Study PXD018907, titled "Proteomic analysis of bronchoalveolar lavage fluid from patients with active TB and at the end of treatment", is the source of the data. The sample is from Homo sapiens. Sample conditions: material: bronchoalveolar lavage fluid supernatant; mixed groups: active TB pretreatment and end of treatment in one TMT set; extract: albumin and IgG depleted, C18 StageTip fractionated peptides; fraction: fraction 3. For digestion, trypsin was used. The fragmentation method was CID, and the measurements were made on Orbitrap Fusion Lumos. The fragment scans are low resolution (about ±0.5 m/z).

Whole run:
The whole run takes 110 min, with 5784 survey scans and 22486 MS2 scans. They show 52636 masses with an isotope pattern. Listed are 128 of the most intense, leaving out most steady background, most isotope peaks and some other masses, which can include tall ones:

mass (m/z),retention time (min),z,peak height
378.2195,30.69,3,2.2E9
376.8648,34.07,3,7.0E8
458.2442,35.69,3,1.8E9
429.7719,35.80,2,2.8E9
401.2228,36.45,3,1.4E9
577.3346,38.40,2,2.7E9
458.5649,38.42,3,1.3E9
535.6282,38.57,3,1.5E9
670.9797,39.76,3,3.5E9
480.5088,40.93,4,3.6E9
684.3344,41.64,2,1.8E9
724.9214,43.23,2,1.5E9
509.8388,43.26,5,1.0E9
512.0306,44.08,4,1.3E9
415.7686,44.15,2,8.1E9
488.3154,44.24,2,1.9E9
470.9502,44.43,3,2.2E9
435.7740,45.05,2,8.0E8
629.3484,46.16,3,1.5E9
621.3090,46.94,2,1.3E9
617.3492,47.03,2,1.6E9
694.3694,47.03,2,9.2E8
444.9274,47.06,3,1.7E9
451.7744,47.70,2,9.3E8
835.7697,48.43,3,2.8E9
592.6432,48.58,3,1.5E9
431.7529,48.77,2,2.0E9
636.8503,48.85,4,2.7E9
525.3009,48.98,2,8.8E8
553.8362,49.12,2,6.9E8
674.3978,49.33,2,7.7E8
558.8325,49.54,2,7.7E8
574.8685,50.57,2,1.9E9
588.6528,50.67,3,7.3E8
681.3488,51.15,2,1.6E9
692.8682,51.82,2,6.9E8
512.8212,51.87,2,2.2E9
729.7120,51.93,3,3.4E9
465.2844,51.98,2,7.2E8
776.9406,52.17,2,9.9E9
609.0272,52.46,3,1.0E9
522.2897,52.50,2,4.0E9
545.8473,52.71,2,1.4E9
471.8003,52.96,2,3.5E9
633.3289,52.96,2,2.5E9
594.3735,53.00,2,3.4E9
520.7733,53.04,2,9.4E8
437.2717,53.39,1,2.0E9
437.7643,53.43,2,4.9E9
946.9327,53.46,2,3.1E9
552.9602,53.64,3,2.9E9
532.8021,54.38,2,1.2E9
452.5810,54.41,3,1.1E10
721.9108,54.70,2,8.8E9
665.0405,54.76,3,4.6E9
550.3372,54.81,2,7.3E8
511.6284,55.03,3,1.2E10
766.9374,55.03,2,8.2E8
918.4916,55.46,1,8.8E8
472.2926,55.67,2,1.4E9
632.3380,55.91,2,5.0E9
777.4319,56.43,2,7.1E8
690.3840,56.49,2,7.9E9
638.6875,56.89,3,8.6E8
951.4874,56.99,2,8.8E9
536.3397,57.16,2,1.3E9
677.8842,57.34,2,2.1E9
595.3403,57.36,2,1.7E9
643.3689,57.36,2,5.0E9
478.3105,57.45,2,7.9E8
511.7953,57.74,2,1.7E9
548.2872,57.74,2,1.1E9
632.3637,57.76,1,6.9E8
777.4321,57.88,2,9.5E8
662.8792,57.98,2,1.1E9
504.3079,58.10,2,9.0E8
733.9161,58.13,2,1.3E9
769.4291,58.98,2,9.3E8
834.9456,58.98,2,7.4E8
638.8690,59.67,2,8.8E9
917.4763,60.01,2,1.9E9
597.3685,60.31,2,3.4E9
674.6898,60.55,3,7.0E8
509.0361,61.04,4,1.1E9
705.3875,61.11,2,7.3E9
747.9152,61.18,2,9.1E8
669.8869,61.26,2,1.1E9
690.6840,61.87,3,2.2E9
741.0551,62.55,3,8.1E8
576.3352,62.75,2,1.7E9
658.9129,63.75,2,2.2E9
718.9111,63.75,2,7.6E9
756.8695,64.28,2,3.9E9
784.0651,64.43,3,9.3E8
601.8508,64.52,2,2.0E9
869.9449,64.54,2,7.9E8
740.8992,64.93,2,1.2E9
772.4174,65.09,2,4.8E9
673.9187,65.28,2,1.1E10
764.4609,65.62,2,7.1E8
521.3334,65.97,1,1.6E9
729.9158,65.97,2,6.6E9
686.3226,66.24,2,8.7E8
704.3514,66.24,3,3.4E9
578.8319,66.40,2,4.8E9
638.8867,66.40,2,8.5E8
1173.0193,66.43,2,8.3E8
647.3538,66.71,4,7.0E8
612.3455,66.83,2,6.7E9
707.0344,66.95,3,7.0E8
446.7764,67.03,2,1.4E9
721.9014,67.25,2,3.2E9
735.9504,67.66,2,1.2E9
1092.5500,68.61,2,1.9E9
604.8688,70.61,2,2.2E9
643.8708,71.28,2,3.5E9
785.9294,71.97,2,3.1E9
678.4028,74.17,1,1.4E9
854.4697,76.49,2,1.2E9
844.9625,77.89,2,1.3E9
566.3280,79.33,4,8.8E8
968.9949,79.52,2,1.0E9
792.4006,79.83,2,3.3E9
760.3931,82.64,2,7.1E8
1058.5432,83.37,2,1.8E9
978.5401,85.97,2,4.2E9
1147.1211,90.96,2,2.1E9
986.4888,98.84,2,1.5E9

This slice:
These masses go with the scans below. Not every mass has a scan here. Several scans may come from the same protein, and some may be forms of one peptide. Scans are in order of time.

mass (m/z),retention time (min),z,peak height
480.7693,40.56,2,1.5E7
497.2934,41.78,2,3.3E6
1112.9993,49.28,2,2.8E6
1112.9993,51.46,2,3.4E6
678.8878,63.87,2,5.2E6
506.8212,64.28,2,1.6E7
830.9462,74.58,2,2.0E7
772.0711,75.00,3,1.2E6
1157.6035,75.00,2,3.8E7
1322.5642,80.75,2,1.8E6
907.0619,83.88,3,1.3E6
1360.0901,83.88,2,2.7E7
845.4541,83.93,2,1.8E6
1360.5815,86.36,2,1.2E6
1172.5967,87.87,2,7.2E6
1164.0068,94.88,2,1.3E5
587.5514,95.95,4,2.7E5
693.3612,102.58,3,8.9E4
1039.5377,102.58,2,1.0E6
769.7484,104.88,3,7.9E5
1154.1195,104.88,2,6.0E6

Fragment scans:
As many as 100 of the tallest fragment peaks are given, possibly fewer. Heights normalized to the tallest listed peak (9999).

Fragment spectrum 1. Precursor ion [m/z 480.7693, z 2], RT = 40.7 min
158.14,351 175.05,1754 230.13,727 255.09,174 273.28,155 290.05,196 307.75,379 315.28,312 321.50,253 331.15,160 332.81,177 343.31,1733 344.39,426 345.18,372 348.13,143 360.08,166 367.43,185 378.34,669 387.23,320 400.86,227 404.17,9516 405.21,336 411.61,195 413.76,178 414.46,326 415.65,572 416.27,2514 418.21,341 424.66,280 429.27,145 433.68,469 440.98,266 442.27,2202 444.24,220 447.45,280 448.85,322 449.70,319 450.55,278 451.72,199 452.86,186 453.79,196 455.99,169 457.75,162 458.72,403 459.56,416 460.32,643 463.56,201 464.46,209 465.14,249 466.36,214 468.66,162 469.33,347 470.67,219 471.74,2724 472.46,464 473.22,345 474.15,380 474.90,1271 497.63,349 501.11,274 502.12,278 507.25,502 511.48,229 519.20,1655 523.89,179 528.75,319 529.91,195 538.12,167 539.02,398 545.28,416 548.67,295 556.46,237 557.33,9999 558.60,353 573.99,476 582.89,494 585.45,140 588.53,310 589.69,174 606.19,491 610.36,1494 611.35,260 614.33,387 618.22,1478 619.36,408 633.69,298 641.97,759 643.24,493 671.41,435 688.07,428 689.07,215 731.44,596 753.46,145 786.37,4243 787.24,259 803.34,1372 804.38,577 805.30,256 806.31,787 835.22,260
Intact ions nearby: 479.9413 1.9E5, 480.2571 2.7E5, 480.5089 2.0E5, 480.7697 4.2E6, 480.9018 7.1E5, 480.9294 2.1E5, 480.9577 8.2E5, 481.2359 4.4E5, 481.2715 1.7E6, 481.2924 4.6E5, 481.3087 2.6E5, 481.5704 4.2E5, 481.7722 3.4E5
Likeliest peptide: [TMT6plex]-LVN[Deamidated]GGDR (prob. 99%)
Ions assigned: y1 = 175.05, a1 = 315.28, b1 = 343.31, y4 = 404.17, y4 M+1 = 405.21, b2 = 442.27, parent-H2O++ = 471.74, y5-NH3 = 502.12, y5 = 519.20, b3 = 557.33, b4 = 614.33, y6 = 618.22, y6 M+1 = 619.36, b5 = 671.41, b6 = 786.37, b6 M+1 = 787.24

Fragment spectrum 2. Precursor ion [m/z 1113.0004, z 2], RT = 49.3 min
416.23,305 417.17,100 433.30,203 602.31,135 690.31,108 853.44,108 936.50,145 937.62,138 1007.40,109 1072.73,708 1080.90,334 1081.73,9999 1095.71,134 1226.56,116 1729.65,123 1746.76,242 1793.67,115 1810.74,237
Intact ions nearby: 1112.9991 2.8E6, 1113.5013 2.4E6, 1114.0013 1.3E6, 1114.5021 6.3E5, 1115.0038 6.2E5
Likeliest peptide: [TMT6plex]-ADGESC[Carbamidomethyl]SASM[Oxidation]MYQEGK[TMT6plex] (prob. 45%); alternatively [TMT6plex]-ADGESC[Carbamidomethyl]SASMM[Oxidation]YQEGK[TMT6plex] (prob. 45%)
Ions assigned, assuming the first: y2 = 433.30, b4 = 602.31, y4 = 690.31, y5 = 853.44, b8 = 1007.40

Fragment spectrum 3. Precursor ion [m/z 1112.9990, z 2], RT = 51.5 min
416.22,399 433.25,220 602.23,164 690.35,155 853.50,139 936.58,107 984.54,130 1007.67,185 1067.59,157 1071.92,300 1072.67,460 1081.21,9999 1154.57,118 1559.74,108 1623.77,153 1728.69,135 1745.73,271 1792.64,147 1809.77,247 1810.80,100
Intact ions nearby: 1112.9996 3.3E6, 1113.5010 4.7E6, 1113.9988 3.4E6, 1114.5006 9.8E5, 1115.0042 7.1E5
Likeliest peptide: [TMT6plex]-ADGESC[Carbamidomethyl]SASM[Oxidation]MYQEGK[TMT6plex] (prob. 85%); alternatively [TMT6plex]-ADGESC[Carbamidomethyl]SASMM[Oxidation]YQEGK[TMT6plex] (prob. 5%)
Ions assigned, assuming the first: b2 = 416.22, y2 = 433.25, y4 = 690.35, y5 = 853.50, y6 = 984.54, y14 = 1809.77, y14 M+1 = 1810.80

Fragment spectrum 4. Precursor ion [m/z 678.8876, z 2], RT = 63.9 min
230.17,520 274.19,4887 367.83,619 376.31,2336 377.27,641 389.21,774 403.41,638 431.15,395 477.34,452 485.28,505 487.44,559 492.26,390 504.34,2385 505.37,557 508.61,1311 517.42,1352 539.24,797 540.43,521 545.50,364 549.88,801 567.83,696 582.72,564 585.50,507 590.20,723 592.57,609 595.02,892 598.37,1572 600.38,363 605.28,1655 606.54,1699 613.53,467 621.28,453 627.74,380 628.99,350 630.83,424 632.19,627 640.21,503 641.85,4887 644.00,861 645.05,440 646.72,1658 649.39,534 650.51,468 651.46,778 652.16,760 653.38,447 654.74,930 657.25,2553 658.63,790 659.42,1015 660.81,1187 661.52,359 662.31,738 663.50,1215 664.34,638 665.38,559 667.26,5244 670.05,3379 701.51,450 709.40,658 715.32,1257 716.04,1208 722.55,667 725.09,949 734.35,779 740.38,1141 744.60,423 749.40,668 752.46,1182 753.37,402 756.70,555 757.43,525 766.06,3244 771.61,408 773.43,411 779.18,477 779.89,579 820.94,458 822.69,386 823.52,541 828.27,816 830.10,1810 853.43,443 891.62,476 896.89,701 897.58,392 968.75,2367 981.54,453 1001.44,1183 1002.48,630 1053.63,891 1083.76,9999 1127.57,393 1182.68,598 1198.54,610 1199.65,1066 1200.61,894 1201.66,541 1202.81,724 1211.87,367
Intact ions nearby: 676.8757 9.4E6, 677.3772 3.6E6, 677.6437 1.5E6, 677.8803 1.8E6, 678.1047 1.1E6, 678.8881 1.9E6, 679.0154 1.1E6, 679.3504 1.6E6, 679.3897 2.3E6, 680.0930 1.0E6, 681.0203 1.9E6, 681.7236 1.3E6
Likeliest peptide: [TMT6plex]-GSGPIVLDDVR (prob. 99%)
Ions assigned: y2 = 274.19, y3 = 389.21, a3 = 403.41, y4 = 504.34, y4 M+1 = 505.37, y5-NH3 = 600.38, parent-H2O++ = 670.05, b6-H2O = 722.55, b6 = 740.38, b8 = 968.75, y10-NH3 = 1053.63, b9 = 1083.76, b10 = 1182.68

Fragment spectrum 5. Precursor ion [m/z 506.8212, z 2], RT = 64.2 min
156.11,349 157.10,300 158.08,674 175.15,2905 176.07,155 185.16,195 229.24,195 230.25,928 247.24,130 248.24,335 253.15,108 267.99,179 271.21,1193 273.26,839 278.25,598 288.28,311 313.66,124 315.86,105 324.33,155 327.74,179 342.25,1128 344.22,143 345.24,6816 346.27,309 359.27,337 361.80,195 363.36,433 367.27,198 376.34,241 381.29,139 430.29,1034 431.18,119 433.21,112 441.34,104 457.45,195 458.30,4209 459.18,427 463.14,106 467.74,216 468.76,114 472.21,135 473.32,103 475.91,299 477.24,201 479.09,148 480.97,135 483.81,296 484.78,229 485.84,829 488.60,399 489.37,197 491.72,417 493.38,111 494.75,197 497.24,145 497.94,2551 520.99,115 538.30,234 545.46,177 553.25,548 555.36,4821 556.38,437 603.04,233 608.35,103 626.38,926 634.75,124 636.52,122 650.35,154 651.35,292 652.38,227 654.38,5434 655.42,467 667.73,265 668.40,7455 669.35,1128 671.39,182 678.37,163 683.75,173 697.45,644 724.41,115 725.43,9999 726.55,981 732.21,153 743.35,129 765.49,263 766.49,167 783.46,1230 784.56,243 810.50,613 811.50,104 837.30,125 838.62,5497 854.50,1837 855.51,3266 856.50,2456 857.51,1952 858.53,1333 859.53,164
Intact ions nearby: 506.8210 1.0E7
Likeliest peptide: [TMT6plex]-DLPVALR (prob. 85%)
Ions assigned: y1-NH3 = 158.08, y1 = 175.15, y2-NH3 = 271.21, y5++ = 278.25, y2 = 288.28, y3-NH3 = 342.25, b1 = 345.24, y3 = 359.27, a2 = 430.29, y4 or b2 = 458.30, parent-H2O++ = 497.94, y5 or b3 = 555.36, a4 = 626.38, y6-NH3 = 651.35, b4 = 654.38, b4 M+1 = 655.42, y6 = 668.40, y6 M+1 = 669.35, a5 = 697.45, b5 = 725.43, b5 M+1 = 726.55, a6 = 810.50, b6 = 838.62

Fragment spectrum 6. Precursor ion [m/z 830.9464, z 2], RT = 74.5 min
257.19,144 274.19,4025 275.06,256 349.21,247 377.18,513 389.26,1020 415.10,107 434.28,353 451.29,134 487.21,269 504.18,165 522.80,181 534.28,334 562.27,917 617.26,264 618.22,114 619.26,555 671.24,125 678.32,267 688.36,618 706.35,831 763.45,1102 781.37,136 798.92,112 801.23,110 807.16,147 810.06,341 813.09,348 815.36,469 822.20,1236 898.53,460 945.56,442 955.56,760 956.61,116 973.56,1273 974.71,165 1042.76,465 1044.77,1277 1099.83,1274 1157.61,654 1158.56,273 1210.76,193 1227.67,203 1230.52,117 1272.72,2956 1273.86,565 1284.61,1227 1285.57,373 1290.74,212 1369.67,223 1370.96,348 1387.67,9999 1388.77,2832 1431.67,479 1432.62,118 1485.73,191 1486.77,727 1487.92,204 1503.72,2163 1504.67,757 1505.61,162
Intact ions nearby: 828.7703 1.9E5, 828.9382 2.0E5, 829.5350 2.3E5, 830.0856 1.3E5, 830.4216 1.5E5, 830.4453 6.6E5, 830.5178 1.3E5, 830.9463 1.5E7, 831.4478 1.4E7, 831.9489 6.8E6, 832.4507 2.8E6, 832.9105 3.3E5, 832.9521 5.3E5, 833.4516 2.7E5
Likeliest peptide: [TMT6plex]-FGQGSGPIALDDVR (prob. 99%)
Ions assigned: y2 = 274.19, a1 = 349.21, b1 = 377.18, y3 = 389.26, b2 = 434.28, y4-NH3 = 487.21, a3 = 534.28, b3 = 562.27, y5 = 617.26, y5 M+1 = 618.22, b4 = 619.26, a5 = 678.32, b5 = 706.35, b6 = 763.45, parent-H2O++ = 822.20, y8 = 898.53, a8 = 945.56, b8 = 973.56, b8 M+1 = 974.71, b9 = 1044.77, b10 = 1157.61, b10 M+1 = 1158.56, y12 = 1227.67, b11 = 1272.72, b11 M+1 = 1273.86, y13 = 1284.61, y13 M+1 = 1285.57, b12-H2O = 1369.67, b12 = 1387.67, b12 M+1 = 1388.77, b13 = 1486.77, b13 M+1 = 1487.92

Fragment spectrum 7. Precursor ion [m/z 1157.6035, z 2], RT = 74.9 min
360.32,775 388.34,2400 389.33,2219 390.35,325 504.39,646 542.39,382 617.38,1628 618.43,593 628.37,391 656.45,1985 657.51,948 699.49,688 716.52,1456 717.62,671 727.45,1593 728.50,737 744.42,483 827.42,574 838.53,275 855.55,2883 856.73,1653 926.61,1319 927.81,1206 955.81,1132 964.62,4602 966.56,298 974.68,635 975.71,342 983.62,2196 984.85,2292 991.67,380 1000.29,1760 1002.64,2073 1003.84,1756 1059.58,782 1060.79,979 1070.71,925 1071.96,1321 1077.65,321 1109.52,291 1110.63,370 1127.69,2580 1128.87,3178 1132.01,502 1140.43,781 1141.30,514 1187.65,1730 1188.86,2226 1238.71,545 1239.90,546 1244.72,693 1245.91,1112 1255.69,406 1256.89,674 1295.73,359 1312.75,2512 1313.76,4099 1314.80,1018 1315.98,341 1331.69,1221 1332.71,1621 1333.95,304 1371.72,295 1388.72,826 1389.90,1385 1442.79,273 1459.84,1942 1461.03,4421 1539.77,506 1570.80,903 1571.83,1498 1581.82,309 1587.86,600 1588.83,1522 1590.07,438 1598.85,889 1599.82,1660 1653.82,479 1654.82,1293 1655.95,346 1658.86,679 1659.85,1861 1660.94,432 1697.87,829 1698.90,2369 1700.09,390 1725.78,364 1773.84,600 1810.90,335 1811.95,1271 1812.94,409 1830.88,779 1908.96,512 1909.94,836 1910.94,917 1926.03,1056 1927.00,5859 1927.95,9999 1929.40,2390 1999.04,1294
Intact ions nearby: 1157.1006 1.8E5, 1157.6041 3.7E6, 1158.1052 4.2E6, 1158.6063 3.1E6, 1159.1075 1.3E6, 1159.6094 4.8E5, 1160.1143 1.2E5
Relative to scan 4, the neutral mass is about 957.43 Da heavier. The peaks in common include scan 4's y3 and y4. Shifted by that mass: that scan's b6 to 1697.87 (b16 here), b8 to 1926.03 (b18 here).
Likeliest peptide: [TMT6plex]-SAPGNAQFGQGSGPIVLDDVR (prob. 99%)
Ions assigned: a2 = 360.32, b2 = 388.34, y3 = 389.33, y3 M+1 = 390.35, y4 = 504.39, b4 = 542.39, y5 = 617.38, y5 M+1 = 618.43, b5 = 656.45, b5 M+1 = 657.51, y6 = 716.52, y6 M+1 = 717.62, b6 = 727.45, b6 M+1 = 728.50, b7-NH3 = 838.53, b7 = 855.55, b7 M+1 = 856.73, y8 = 926.61, y9-NH3 = 966.56, a8 = 974.68, y9 = 983.62, b8 = 1002.64, b9 = 1059.58, y10 = 1070.71, y11-NH3 = 1110.63, y11 = 1127.69, b10 = 1187.65, y12-NH3 = 1238.71, b11 = 1244.72, y12 = 1255.69, y13-NH3 = 1295.73, y13 = 1312.75, b12-H2O = 1313.76, b12-H2O M+1 = 1314.80, b12 = 1331.69, b13-NH3 = 1371.72, b13 = 1388.72, y14-NH3 = 1442.79, y14 = 1459.84, b15-NH3 = 1581.82, y15 = 1587.86, b15 = 1598.85, y16 = 1658.86, b16 = 1697.87, b17 = 1810.90, y18-H2O = 1811.95, y19-NH3 = 1909.94, y19-NH3 M+1 = 1910.94, b18 = 1926.03, y19 = 1927.00

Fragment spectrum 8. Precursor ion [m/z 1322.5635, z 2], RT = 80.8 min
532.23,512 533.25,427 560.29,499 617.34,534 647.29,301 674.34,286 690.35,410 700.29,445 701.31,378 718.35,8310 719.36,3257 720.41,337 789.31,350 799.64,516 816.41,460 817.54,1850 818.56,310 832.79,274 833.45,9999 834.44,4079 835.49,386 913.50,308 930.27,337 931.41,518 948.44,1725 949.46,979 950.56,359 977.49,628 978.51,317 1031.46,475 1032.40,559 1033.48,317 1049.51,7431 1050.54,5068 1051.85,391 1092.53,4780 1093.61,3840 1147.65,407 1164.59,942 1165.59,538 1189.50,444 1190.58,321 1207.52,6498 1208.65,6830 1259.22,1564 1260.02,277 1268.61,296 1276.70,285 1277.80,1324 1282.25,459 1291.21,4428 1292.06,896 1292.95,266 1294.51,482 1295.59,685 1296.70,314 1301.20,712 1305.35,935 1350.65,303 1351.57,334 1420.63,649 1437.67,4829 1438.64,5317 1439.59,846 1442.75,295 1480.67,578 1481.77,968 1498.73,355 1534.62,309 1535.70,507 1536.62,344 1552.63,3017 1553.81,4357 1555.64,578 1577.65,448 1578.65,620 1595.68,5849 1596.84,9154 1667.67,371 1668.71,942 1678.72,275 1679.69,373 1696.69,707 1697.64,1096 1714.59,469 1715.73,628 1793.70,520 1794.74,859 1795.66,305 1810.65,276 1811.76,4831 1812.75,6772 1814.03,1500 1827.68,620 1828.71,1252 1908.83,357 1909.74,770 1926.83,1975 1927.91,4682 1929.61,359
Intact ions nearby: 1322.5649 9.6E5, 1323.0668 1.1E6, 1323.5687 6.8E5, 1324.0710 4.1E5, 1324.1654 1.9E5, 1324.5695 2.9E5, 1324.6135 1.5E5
Likeliest peptide: [TMT6plex]-GSWGTVC[Carbamidomethyl]DDSWDTN[Deamidated]DANVVC[Carbamidomethyl]R (prob. 80%); alternatively [TMT6plex]-GSWGTVC[Carbamidomethyl]DDSWDTNDAN[Deamidated]VVC[Carbamidomethyl]R (prob. 15%)
Ions assigned, assuming the first: b3 = 560.29, b4 = 617.34, y5 = 647.29, a5 = 690.35, y6 or b5 = 718.35, y7-NH3 = 816.41, b6 = 817.54, b6 M+1 = 818.56, y7 = 833.45, y7 M+1 = 834.44, y8-NH3 = 931.41, y8 = 948.44, b7 = 977.49, b7 M+1 = 978.51, y9-H2O = 1031.46, y9-NH3 = 1032.40, y9-NH3 M+1 = 1033.48, y9 = 1049.51, y9 M+1 = 1050.54, b8 = 1092.53, b8 M+1 = 1093.61, y10 = 1164.59, y10 M+1 = 1165.59, b9-H2O = 1189.50, b9-H2O M+1 = 1190.58, b9 = 1207.52, b10-H2O = 1276.70, b10 = 1294.51, y11 = 1350.65, y12-NH3 = 1420.63, y12 = 1437.67, y12 M+1 = 1438.64, b11 = 1480.67, y13-H2O = 1534.62, y13-NH3 = 1535.70, y13-NH3 M+1 = 1536.62, y13 = 1552.63, b12-H2O = 1577.65, b12 = 1595.68, y14 = 1667.67, a13 = 1668.71, b13-H2O = 1678.72, b13 = 1696.69, b14-H2O = 1793.70, b14-NH3 = 1794.74, b14-NH3 M+1 = 1795.66, y15-NH3 = 1810.65, b14 = 1811.76, y15 = 1827.68, y16 or b15 = 1926.83

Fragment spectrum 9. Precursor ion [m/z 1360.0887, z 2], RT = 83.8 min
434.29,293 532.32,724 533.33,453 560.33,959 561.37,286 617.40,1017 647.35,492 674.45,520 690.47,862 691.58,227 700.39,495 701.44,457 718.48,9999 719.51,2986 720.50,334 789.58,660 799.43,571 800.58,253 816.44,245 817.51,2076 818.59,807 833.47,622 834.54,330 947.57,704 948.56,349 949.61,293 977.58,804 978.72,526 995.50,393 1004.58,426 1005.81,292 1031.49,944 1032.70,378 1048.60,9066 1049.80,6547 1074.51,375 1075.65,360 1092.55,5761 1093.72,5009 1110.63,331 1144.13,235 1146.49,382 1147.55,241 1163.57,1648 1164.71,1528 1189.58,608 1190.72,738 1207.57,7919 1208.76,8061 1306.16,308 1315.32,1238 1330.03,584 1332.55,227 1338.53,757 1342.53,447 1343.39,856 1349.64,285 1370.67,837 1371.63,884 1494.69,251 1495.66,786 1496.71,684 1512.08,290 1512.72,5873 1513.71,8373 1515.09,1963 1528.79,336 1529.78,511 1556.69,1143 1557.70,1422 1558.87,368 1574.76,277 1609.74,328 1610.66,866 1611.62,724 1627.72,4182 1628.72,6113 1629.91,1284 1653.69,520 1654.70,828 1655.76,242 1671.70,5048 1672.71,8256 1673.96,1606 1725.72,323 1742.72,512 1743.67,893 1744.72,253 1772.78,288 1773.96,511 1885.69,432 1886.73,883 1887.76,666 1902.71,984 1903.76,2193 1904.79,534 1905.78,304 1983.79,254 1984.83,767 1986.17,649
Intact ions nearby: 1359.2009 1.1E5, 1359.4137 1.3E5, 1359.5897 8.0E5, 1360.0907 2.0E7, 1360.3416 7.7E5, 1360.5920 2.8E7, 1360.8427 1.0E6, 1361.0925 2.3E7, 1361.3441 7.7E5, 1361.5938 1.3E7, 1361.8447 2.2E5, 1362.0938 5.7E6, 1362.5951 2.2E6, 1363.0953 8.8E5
Likeliest peptide: [TMT6plex]-GSWGTVC[Carbamidomethyl]DDYWDTNDANVVC[Carbamidomethyl]R (prob. 99%)
Ions assigned: y3 = 434.29, a3 = 532.32, y4 = 533.33, b3 = 560.33, b3 M+1 = 561.37, b4 = 617.40, y5 = 647.35, a5 = 690.47, b5 or y6 = 718.48, a6 = 789.58, b6-H2O = 799.43, b6-H2O M+1 = 800.58, y7-NH3 = 816.44, b6 = 817.51, b6 M+1 = 818.59, y7 = 833.47, y7 M+1 = 834.54, y8 = 947.57, y8 M+1 = 948.56, b7 = 977.58, b7 M+1 = 978.72, y9-NH3 = 1031.49, y9 = 1048.60, y9 M+1 = 1049.80, b8-H2O = 1074.51, b8 = 1092.55, b8 M+1 = 1093.72, y10-NH3 = 1146.49, y10-NH3 M+1 = 1147.55, y10 = 1163.57, y10 M+1 = 1164.71, b9-H2O = 1189.58, b9 = 1207.57, y11-NH3 = 1332.55, y11 = 1349.64, b10 = 1370.67, b10 M+1 = 1371.63, y12-H2O = 1494.69, y12-NH3 = 1495.66, y12-NH3 M+1 = 1496.71, y12 = 1512.72, a11 = 1528.79, b11 = 1556.69, y13-H2O = 1609.74, y13-NH3 = 1610.66, y13-NH3 M+1 = 1611.62, y13 = 1627.72, b12-H2O = 1653.69, b12-NH3 = 1654.70, b12-NH3 M+1 = 1655.76, b12 = 1671.70, y14-NH3 = 1725.72, y14 = 1742.72, b13 = 1772.78, y15-NH3 = 1885.69, b14 = 1886.73, b14 M+1 = 1887.76, y15 = 1902.71

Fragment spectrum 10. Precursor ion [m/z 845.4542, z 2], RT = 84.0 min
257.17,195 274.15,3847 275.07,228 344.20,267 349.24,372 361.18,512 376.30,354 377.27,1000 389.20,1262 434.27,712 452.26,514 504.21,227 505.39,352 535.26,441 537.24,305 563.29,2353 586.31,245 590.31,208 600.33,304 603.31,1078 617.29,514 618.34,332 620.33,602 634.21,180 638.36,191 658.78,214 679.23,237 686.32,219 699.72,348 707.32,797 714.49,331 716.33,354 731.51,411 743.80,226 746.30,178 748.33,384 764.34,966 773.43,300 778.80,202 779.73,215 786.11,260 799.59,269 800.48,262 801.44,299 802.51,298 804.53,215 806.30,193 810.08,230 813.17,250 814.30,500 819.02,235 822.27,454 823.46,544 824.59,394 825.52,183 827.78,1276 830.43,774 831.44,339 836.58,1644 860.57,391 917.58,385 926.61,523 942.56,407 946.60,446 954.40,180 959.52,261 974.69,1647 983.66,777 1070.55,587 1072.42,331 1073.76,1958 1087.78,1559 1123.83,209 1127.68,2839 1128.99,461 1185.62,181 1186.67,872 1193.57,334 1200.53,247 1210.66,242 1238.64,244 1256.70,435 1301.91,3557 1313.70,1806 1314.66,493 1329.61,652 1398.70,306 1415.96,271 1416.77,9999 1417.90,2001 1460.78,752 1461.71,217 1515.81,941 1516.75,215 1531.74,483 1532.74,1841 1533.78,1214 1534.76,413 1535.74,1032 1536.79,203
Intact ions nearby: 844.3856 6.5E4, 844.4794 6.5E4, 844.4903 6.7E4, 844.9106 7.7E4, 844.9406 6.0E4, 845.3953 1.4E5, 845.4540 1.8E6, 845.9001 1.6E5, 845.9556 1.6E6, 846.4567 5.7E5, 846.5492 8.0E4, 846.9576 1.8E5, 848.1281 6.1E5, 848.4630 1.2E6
Compared with scan 4, this peptide measures about 333.13 Da heavier. Recurring here: that scan's y2, y3 and y4. Moved by the same mass: that scan's b6 to 1073.76 (b9 here), b8 to 1301.91 (b11 here), b9 to 1416.77 (b12 here), b10 to 1515.81 (b13 here).
Likeliest peptide: [TMT6plex]-FGQ[Deamidated]GSGPIVLDDVR (prob. 99%)
Ions assigned: y2-NH3 = 257.17, y2 = 274.15, a1 = 349.24, b1 = 377.27, y3 = 389.20, b2 = 434.27, y4 = 504.21, a3 = 535.26, b3 = 563.29, y5-NH3 = 600.33, b4-NH3 = 603.31, y5 = 617.29, b4 = 620.33, b5 = 707.32, y6 = 716.33, b6-H2O = 746.30, b6 = 764.34, parent-H2O++ = 836.58, y8 = 926.61, b8 = 974.69, y9 = 983.66, y10 = 1070.55, b9 = 1073.76, y11 = 1127.68, b10 = 1186.67, y12-H2O = 1238.64, y12 = 1256.70, b11 = 1301.91, y13 = 1313.70, y13 M+1 = 1314.66, b12-H2O = 1398.70, b12 = 1416.77, b12 M+1 = 1417.90, b13 = 1515.81, b13 M+1 = 1516.75

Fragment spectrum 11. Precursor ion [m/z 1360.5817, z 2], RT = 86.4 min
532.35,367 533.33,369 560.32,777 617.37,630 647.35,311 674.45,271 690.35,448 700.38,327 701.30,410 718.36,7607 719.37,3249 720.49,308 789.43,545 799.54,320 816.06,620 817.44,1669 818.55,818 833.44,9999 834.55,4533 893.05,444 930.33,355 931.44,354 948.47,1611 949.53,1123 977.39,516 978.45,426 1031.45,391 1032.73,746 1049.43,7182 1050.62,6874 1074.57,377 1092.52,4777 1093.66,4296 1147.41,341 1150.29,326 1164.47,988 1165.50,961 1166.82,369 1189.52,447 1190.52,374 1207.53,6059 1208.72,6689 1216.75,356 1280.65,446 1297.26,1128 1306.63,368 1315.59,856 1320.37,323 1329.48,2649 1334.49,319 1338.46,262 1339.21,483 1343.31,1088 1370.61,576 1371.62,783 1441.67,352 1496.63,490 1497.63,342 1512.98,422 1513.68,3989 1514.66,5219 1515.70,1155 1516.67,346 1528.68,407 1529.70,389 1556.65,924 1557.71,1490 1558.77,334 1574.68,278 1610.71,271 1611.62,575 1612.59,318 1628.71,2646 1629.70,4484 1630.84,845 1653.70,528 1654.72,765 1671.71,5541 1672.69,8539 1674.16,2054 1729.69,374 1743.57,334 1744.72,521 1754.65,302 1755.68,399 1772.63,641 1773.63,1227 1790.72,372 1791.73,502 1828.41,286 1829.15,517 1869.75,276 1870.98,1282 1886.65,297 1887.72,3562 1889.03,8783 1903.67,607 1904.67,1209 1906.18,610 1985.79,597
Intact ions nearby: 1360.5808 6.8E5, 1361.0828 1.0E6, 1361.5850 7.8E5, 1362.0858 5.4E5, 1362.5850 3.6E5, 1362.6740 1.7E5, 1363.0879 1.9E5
Relative to scan 9, the neutral mass is about 0.99 Da heavier. The peaks in common include that scan's b9, b10, b11, b12, b13, y4, y5 and y7.
Likeliest peptide: [TMT6plex]-GSWGTVC[Carbamidomethyl]DDYWDTN[Deamidated]DANVVC[Carbamidomethyl]R (prob. 90%); alternatively [TMT6plex]-GSWGTVC[Carbamidomethyl]DDYWDTNDAN[Deamidated]VVC[Carbamidomethyl]R (prob. 5%)
Ions assigned, assuming the first: a3 = 532.35, y4 = 533.33, b3 = 560.32, b4 = 617.37, y5 = 647.35, a5 = 690.35, y6 or b5 = 718.36, a6 = 789.43, b6-H2O = 799.54, b6 = 817.44, b6 M+1 = 818.55, y7 = 833.44, y7 M+1 = 834.55, y8-H2O = 930.33, y8 = 948.47, b7 = 977.39, y9-H2O = 1031.45, y9 = 1049.43, b8-H2O = 1074.57, b8 = 1092.52, y10-NH3 = 1147.41, y10 = 1164.47, b9-H2O = 1189.52, b9 = 1207.53, b10 = 1370.61, y12-NH3 = 1496.63, y12-NH3 M+1 = 1497.63, y12 = 1513.68, a11 = 1528.68, b11 = 1556.65, y13-H2O = 1610.71, y13-NH3 = 1611.62, y13-NH3 M+1 = 1612.59, y13 = 1628.71, b12-H2O = 1653.70, b12 = 1671.71, a13 = 1744.72, b13-H2O = 1754.65, b13 = 1772.63, b14-H2O = 1869.75, y15-NH3 = 1886.65, b14 = 1887.72, y15 = 1903.67

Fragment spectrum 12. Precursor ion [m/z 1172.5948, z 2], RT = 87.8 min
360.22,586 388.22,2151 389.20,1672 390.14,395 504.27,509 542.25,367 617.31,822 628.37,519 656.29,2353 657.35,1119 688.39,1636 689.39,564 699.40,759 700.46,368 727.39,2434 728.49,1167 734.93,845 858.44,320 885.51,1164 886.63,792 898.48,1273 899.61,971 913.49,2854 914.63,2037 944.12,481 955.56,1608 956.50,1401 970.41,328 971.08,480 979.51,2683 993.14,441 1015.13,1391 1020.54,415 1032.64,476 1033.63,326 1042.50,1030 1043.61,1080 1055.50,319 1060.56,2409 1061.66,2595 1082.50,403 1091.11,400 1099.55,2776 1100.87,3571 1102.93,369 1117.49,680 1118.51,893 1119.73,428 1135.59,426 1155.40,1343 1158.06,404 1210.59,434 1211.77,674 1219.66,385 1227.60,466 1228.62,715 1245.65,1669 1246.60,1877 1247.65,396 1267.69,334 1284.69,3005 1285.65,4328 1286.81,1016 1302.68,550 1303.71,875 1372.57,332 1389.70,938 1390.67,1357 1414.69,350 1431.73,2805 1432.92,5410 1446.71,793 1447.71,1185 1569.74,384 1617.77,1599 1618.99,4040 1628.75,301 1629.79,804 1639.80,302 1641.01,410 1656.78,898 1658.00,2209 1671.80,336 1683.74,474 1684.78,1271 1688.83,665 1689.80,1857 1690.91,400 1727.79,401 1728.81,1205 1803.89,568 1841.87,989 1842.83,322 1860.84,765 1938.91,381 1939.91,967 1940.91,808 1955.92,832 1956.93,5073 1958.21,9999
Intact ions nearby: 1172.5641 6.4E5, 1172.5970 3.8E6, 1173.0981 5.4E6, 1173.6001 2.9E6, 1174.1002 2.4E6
Compared with scan 6, the neutral mass is about 683.30 Da heavier. The peaks in common include that scan's y3, y5, y8 and y13. Moved by the same mass: that scan's b1 to 1060.56 (b8 here), b2 to 1117.49 (b9 here), b3 to 1245.65 (b10 here), b4 to 1302.68 (b11 here), b5 to 1389.70 (b12 here).
Likeliest peptide: [TMT6plex]-SAPGNAWFGQGSGPIALDDVR (prob. 99%)
Ions assigned: a2 = 360.22, b2 = 388.22, y3 = 389.20, y3 M+1 = 390.14, y4 = 504.27, b4 = 542.25, y5 = 617.31, a5 = 628.37, b5 = 656.29, b5 M+1 = 657.35, y6 = 688.39, y6 M+1 = 689.39, a6 = 699.40, b6 = 727.39, b6 M+1 = 728.49, a7 = 885.51, y8 = 898.48, b7 = 913.49, b7 M+1 = 914.63, y9 = 955.56, a8 = 1032.64, b8-H2O or y10 = 1042.50, b8-NH3 = 1043.61, b8 = 1060.56, y11-NH3 = 1082.50, y11 or b9-H2O = 1099.55, b9 = 1117.49, y12-NH3 = 1210.59, b10-NH3 = 1228.62, b10 = 1245.65, y13-NH3 = 1267.69, y13 = 1284.69, b11-NH3 = 1285.65, b11-NH3 M+1 = 1286.81, b11 = 1302.68, b12-NH3 = 1372.57, b12 = 1389.70, y14-NH3 = 1414.69, y14 = 1431.73, b13 = 1446.71, y15 = 1617.77, a15 = 1628.75, b15-NH3 = 1639.80, b15 = 1656.78, y16-NH3 = 1671.80, y16 = 1688.83, b16 = 1727.79, y18-H2O = 1841.87, y19-NH3 = 1939.91, y19-NH3 M+1 = 1940.91, b18 = 1955.92, y19 = 1956.93

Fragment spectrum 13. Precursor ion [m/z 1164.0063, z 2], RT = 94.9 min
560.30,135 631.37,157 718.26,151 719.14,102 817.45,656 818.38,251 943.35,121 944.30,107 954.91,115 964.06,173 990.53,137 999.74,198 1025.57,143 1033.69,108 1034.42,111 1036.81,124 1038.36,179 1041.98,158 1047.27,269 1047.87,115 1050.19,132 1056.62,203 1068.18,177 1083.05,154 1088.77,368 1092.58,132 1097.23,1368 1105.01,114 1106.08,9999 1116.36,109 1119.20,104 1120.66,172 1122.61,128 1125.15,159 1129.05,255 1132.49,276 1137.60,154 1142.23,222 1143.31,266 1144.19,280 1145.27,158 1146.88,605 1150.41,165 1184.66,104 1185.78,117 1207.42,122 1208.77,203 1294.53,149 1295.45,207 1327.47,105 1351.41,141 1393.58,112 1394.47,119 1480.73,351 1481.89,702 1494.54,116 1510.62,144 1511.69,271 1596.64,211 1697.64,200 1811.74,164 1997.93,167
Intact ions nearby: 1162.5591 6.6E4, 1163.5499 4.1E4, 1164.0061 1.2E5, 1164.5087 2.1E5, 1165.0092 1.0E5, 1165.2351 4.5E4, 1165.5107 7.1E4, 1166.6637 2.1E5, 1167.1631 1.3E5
Likeliest peptide: [TMT6plex]-GSWGTVC[Carbamidomethyl]DDSWDTNDANVV (prob. 90%)
Ions assigned: b6 = 817.45, b6 M+1 = 818.38, b11 = 1480.73

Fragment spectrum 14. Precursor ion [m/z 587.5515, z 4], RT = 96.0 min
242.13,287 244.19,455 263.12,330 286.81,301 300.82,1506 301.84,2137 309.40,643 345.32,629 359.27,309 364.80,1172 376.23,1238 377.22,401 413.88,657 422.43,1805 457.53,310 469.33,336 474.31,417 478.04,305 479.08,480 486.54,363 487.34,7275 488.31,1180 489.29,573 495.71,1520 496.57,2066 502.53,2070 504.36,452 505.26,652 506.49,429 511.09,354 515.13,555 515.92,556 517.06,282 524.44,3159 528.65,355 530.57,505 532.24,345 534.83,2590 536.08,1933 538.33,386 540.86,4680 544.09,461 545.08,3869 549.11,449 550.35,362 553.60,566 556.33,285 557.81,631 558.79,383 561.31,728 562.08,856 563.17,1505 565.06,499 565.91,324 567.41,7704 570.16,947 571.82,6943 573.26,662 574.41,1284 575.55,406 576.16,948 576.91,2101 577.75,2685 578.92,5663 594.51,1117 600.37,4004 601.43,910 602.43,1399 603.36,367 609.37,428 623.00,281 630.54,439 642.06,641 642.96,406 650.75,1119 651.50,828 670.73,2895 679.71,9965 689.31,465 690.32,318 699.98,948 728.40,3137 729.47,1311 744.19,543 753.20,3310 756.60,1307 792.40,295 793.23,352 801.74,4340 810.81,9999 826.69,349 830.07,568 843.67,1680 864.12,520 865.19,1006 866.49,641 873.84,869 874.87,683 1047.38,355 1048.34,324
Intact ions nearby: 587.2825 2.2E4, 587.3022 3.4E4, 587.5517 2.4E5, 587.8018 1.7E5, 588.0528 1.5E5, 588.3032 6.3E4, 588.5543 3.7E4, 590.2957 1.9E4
Likeliest peptide: [TMT6plex]-EQLQDM[Oxidation]GLVDLFSPEK[TMT6plex], carrying an aluminium ion in place of three protons (+23.958 Da) at an undetermined site (prob. 90%)
Ions assigned: y3++ = 301.84, y1 = 376.23, y1 M+1 = 377.22, b5++ = 422.43, b2-H2O = 469.33, b2 = 487.34, b2 M+1 = 488.31, y2 = 505.26, b7++ = 524.44, y7++ = 545.08, b8-H2O++ = 571.82, y8++ = 594.51, b3 = 600.37, b3 M+1 = 601.43, y3 = 602.43, y3 M+1 = 603.36, y9++ = 650.75, y10++ = 679.71, y4 = 689.31, b10++ = 699.98, b4 = 728.40, b4 M+1 = 729.47, y11++ = 753.20, b11++ = 756.60, y12++ = 810.81, b5 = 843.67, b13++ = 873.84, b7 = 1047.38

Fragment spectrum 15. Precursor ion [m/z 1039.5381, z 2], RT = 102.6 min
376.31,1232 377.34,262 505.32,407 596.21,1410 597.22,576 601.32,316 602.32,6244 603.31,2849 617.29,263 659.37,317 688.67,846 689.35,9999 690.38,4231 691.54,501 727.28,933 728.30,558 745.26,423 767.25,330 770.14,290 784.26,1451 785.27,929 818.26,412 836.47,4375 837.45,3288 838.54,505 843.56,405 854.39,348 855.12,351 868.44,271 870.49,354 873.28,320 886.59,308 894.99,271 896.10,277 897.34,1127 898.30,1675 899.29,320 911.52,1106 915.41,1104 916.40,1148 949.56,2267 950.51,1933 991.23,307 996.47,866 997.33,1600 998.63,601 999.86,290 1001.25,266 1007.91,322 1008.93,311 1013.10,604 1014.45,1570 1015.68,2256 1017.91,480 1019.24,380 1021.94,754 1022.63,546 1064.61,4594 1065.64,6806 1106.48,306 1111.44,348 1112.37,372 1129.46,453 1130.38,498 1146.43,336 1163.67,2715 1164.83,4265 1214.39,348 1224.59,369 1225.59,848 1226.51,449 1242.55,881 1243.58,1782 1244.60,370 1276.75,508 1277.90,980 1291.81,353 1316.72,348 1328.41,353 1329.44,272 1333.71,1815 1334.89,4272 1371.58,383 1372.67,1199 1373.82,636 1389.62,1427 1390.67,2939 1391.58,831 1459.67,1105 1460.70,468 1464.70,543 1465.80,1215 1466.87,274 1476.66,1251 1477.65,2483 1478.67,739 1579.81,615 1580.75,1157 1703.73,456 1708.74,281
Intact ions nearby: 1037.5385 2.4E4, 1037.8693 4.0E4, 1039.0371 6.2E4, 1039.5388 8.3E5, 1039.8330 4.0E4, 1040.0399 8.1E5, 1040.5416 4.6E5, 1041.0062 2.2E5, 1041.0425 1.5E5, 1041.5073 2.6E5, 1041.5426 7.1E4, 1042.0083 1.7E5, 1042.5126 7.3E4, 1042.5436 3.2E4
Against scan 14, the neutral mass is about 269.12 Da lighter. Recurring here: scan 14's y1, y2, y3 and y4.
Likeliest peptide: EQLQDMGLVDLFSPEK[TMT6plex] (prob. 99%)
Ions assigned: y1 = 376.31, y1 M+1 = 377.34, y2 = 505.32, b5-H2O = 596.21, y3 = 602.32, y3 M+1 = 603.31, y4 = 689.35, y4 M+1 = 690.38, b6-H2O = 727.28, b6 = 745.26, b7-H2O = 784.26, y5 = 836.47, y13++ = 854.39, b8-H2O = 897.34, b8-NH3 = 898.30, b8-NH3 M+1 = 899.29, b8 = 915.41, y6 = 949.56, b9-H2O = 996.47, b9-NH3 = 997.33, b9 = 1014.45, y7 = 1064.61, b10-H2O = 1111.44, b10-NH3 = 1112.37, b10 = 1129.46, y8 = 1163.67, b11-H2O = 1224.59, b11-NH3 = 1225.59, b11-NH3 M+1 = 1226.51, b11 = 1242.55, y9 = 1276.75, y10-NH3 = 1316.72, y10 = 1333.71, b12-H2O = 1371.58, b12-NH3 = 1372.67, b12-NH3 M+1 = 1373.82, b12 = 1389.62, b13-NH3 = 1459.67, b13-NH3 M+1 = 1460.70, y11 = 1464.70, b13 = 1476.66, y12 = 1579.81

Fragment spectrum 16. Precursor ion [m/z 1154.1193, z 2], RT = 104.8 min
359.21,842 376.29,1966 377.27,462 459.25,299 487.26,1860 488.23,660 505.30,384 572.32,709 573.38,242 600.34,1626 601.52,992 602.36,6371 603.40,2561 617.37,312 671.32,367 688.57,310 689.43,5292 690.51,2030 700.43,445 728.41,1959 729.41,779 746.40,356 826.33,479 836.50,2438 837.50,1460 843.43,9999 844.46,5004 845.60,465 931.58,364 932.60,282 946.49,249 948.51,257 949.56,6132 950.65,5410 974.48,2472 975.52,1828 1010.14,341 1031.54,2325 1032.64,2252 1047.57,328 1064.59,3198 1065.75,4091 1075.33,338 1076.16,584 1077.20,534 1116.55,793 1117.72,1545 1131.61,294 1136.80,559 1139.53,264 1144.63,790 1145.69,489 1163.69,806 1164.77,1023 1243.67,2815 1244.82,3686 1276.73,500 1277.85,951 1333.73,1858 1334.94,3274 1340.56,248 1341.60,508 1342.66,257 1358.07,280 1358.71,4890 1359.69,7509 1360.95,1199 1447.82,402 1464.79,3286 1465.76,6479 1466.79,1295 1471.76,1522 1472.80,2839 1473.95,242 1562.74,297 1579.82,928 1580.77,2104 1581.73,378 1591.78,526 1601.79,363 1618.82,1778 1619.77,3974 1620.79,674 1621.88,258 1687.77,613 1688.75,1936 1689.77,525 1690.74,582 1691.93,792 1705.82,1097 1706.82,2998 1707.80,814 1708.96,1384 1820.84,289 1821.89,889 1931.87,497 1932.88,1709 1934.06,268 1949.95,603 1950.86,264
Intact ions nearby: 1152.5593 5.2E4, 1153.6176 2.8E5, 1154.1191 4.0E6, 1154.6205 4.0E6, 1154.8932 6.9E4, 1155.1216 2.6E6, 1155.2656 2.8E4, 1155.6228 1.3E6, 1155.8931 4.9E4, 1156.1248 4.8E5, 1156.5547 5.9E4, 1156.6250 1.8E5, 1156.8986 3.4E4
Against scan 15, the neutral mass is about 229.16 Da heavier. Recurring here: scan 15's y5, y6, y7, y8, y9, y10, y11 and y12. Moved by the same mass: that scan's b6 to 974.48, b8 to 1144.63, b9 to 1243.67, b10 to 1358.71, b11 to 1471.76.
Likeliest peptide: [TMT6plex]-EQLQDMGLVDLFSPEK[TMT6plex] (prob. 99%)
Ions assigned: b1 = 359.21, y1 = 376.29, y1 M+1 = 377.27, a2 = 459.25, b2 = 487.26, y2 = 505.30, a3 = 572.32, b3 = 600.34, y3 = 602.36, y3 M+1 = 603.40, y4-H2O = 671.32, y4 = 689.43, y4 M+1 = 690.51, a4 = 700.43, b4 = 728.41, b4 M+1 = 729.41, b5-NH3 = 826.33, y5 = 836.50, y5 M+1 = 837.50, b5 = 843.43, b5 M+1 = 844.46, y6-H2O = 931.58, a6 = 946.49, y6 = 949.56, b6 = 974.48, b6 M+1 = 975.52, b7 = 1031.54, y7-NH3 = 1047.57, y7 = 1064.59, b8 = 1144.63, y8 = 1163.69, b9 = 1243.67, y9 = 1276.73, y10 = 1333.73, b10-NH3 = 1341.60, b10-NH3 M+1 = 1342.66, b10 = 1358.71, y11-NH3 = 1447.82, y11 = 1464.79, b11 = 1471.76, y12-NH3 = 1562.74, y12 = 1579.82, b12-NH3 = 1601.79, b12 = 1618.82, b13-H2O = 1687.77, b13-NH3 = 1688.75, b13-NH3 M+1 = 1689.77, b13 = 1705.82, y14 = 1820.84

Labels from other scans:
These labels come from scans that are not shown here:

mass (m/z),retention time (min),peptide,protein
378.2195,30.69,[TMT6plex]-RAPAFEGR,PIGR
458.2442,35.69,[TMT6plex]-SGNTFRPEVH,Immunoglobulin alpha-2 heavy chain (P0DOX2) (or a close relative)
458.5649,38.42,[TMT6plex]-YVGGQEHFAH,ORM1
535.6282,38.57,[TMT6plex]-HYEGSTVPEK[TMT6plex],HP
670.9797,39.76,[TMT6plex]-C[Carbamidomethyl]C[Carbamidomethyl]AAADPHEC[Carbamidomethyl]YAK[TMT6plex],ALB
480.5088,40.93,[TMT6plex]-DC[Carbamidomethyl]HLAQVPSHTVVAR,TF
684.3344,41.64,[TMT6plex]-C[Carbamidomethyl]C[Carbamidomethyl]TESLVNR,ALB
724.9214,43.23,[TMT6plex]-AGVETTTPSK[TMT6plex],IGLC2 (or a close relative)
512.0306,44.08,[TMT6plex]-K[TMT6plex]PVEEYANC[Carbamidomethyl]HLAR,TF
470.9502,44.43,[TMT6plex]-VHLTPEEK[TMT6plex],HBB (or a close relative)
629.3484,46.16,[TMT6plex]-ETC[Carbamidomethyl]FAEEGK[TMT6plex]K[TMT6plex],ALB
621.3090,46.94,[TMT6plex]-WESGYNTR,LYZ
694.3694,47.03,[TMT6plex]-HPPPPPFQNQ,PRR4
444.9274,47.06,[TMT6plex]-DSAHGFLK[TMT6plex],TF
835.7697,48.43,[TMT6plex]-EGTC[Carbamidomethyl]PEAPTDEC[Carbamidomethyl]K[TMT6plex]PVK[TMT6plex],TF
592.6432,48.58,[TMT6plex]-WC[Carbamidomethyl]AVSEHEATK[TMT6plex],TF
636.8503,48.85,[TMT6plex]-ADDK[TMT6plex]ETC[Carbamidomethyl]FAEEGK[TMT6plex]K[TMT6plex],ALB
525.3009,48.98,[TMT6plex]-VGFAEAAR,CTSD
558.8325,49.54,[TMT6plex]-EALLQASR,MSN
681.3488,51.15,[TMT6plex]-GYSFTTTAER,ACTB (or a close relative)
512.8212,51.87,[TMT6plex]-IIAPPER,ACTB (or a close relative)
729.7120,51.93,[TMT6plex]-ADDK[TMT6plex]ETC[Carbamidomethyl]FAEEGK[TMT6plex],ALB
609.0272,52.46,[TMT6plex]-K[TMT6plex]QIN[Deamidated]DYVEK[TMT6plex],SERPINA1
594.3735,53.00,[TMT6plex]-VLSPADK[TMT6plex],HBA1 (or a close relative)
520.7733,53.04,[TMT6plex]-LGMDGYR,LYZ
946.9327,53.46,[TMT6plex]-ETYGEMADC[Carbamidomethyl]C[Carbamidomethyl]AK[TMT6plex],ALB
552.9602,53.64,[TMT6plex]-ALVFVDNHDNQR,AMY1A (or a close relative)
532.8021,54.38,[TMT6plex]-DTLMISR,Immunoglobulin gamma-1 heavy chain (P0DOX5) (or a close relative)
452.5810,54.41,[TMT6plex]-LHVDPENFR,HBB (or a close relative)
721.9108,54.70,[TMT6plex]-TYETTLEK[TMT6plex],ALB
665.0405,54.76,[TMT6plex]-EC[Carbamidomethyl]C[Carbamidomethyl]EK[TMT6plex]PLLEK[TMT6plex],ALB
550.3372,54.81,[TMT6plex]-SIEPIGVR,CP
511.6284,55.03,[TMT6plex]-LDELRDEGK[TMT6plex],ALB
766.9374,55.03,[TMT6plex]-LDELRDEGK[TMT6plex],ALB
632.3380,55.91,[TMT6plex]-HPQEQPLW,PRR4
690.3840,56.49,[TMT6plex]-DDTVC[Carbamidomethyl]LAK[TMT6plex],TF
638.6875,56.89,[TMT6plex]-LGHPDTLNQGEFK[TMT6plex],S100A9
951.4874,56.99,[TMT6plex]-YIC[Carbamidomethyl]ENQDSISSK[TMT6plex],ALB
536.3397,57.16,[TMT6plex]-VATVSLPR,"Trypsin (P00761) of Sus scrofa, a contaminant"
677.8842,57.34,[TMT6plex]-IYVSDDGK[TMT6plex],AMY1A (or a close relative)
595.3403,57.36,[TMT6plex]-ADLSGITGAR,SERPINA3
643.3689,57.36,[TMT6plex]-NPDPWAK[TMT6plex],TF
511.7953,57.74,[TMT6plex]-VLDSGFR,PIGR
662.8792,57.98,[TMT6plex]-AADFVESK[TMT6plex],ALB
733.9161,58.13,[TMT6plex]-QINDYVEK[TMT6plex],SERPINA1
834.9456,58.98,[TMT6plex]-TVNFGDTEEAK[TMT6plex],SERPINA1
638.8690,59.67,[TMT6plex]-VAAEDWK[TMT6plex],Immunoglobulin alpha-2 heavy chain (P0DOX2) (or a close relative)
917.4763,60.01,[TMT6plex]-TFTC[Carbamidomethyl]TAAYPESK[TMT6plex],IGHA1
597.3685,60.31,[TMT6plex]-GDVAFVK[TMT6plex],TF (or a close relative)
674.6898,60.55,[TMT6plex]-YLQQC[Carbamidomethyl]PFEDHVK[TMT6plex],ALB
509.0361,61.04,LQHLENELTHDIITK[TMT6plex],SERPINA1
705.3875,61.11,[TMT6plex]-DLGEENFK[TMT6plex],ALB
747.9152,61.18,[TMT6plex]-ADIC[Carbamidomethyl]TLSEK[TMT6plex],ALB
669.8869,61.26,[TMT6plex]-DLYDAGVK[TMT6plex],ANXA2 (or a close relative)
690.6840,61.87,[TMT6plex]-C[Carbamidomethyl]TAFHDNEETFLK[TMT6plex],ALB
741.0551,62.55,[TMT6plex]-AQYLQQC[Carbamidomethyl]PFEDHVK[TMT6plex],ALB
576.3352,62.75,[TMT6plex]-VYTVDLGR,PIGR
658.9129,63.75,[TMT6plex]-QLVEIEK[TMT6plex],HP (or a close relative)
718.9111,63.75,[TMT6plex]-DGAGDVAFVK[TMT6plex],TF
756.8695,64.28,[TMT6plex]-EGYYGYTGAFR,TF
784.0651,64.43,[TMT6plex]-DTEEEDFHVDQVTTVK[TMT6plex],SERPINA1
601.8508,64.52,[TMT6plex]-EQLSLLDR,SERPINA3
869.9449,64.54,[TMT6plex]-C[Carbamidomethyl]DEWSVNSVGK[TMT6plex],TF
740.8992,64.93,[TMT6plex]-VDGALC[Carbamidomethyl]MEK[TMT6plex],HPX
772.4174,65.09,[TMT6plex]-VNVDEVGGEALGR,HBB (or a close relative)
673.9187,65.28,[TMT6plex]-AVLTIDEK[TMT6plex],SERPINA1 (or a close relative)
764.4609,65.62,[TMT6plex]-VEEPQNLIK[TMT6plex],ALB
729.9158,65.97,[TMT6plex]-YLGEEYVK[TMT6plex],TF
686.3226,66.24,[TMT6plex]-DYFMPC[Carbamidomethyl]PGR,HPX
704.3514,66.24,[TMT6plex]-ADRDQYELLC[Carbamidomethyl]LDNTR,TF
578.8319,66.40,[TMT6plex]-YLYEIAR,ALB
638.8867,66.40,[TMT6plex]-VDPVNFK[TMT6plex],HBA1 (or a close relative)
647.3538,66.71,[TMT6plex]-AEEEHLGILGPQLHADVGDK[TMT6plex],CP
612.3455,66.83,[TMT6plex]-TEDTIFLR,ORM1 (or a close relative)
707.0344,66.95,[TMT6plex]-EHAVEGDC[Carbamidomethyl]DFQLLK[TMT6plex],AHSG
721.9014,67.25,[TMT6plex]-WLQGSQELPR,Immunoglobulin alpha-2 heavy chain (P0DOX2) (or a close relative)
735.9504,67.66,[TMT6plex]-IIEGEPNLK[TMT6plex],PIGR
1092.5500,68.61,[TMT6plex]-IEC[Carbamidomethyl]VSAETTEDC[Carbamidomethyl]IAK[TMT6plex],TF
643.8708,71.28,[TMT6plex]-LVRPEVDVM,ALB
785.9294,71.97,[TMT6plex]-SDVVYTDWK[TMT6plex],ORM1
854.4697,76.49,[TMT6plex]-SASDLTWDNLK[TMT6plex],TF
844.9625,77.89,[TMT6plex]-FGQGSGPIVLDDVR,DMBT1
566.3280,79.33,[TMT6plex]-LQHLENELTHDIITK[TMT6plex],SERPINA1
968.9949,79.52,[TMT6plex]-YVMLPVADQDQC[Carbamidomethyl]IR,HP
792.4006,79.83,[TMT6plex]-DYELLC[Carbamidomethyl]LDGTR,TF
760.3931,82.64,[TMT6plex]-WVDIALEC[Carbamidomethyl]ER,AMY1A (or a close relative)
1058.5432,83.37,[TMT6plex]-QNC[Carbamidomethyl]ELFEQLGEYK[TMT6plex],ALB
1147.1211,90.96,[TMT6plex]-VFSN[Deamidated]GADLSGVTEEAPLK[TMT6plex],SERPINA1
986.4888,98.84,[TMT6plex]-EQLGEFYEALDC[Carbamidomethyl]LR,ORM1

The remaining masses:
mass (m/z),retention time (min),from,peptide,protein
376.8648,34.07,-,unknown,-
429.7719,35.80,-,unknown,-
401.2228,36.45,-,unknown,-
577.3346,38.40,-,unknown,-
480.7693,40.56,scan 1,[TMT6plex]-LVN[Deamidated]GGDR,DMBT1
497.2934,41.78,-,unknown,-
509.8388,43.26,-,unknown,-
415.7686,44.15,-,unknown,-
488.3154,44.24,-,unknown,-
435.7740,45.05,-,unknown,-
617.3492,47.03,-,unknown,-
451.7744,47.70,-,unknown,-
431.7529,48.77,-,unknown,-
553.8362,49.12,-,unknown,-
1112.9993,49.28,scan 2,[TMT6plex]-ADGESC[Carbamidomethyl]SASM[Oxidation]MYQEGK[TMT6plex] (site uncertain),SERPINC1
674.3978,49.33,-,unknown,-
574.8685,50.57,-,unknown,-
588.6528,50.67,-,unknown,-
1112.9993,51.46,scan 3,[TMT6plex]-ADGESC[Carbamidomethyl]SASM[Oxidation]MYQEGK[TMT6plex] (site uncertain),SERPINC1
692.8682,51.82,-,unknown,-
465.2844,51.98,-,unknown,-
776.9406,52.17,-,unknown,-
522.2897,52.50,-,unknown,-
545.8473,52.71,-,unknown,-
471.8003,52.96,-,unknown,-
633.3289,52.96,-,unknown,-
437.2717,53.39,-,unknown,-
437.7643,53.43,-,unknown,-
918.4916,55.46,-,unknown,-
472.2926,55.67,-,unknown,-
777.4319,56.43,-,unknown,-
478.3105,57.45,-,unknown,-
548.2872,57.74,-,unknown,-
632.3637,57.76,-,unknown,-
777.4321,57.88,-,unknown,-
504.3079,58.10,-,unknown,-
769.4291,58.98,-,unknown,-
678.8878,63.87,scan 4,[TMT6plex]-GSGPIVLDDVR,DMBT1
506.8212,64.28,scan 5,[TMT6plex]-DLPVALR,-
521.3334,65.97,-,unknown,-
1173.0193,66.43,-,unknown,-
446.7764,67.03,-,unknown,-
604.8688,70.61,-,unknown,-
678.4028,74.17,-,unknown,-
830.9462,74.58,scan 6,[TMT6plex]-FGQGSGPIALDDVR,DMBT1
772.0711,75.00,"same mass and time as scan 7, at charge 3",[TMT6plex]-SAPGNAQFGQGSGPIVLDDVR,DMBT1
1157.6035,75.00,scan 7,[TMT6plex]-SAPGNAQFGQGSGPIVLDDVR,DMBT1
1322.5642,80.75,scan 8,[TMT6plex]-GSWGTVC[Carbamidomethyl]DDSWDTN[Deamidated]DANVVC[Carbamidomethyl]R (site uncertain),DMBT1
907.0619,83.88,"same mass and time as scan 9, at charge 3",[TMT6plex]-GSWGTVC[Carbamidomethyl]DDYWDTNDANVVC[Carbamidomethyl]R,DMBT1
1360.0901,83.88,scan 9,[TMT6plex]-GSWGTVC[Carbamidomethyl]DDYWDTNDANVVC[Carbamidomethyl]R,DMBT1
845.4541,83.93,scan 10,[TMT6plex]-FGQ[Deamidated]GSGPIVLDDVR,DMBT1
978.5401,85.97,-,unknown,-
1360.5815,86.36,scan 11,[TMT6plex]-GSWGTVC[Carbamidomethyl]DDYWDTN[Deamidated]DANVVC[Carbamidomethyl]R (site uncertain),DMBT1
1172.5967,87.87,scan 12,[TMT6plex]-SAPGNAWFGQGSGPIALDDVR,DMBT1
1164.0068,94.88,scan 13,[TMT6plex]-GSWGTVC[Carbamidomethyl]DDSWDTNDANVV,DMBT1
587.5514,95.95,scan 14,"[TMT6plex]-EQLQDM[Oxidation]GLVDLFSPEK[TMT6plex] plus an aluminium ion in place of three protons (+23.958 Da), site not determined",SERPINC1
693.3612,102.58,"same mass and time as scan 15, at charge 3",EQLQDMGLVDLFSPEK[TMT6plex],SERPINC1
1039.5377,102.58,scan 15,EQLQDMGLVDLFSPEK[TMT6plex],SERPINC1
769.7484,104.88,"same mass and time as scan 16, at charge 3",[TMT6plex]-EQLQDMGLVDLFSPEK[TMT6plex],SERPINC1
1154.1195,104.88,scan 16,[TMT6plex]-EQLQDMGLVDLFSPEK[TMT6plex],SERPINC1

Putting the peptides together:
- Scans 1, 4, 6, 7, 8, 9, 10, 11, 12 and 13: 9 peptides of Scavenger receptor cysteine-rich domain-containing protein DMBT1 (DMBT1, Q9UGM3). These scans cover residues 121-141, 150-170, 236-242, 253-273 and 282-302 of its 2413 residues.
- Scans 2, 3, 14, 15 and 16: 2 peptides of Antithrombin-III (SERPINC1, P01008). These scans cover residues 274-289 and 365-380 of its 464 residues.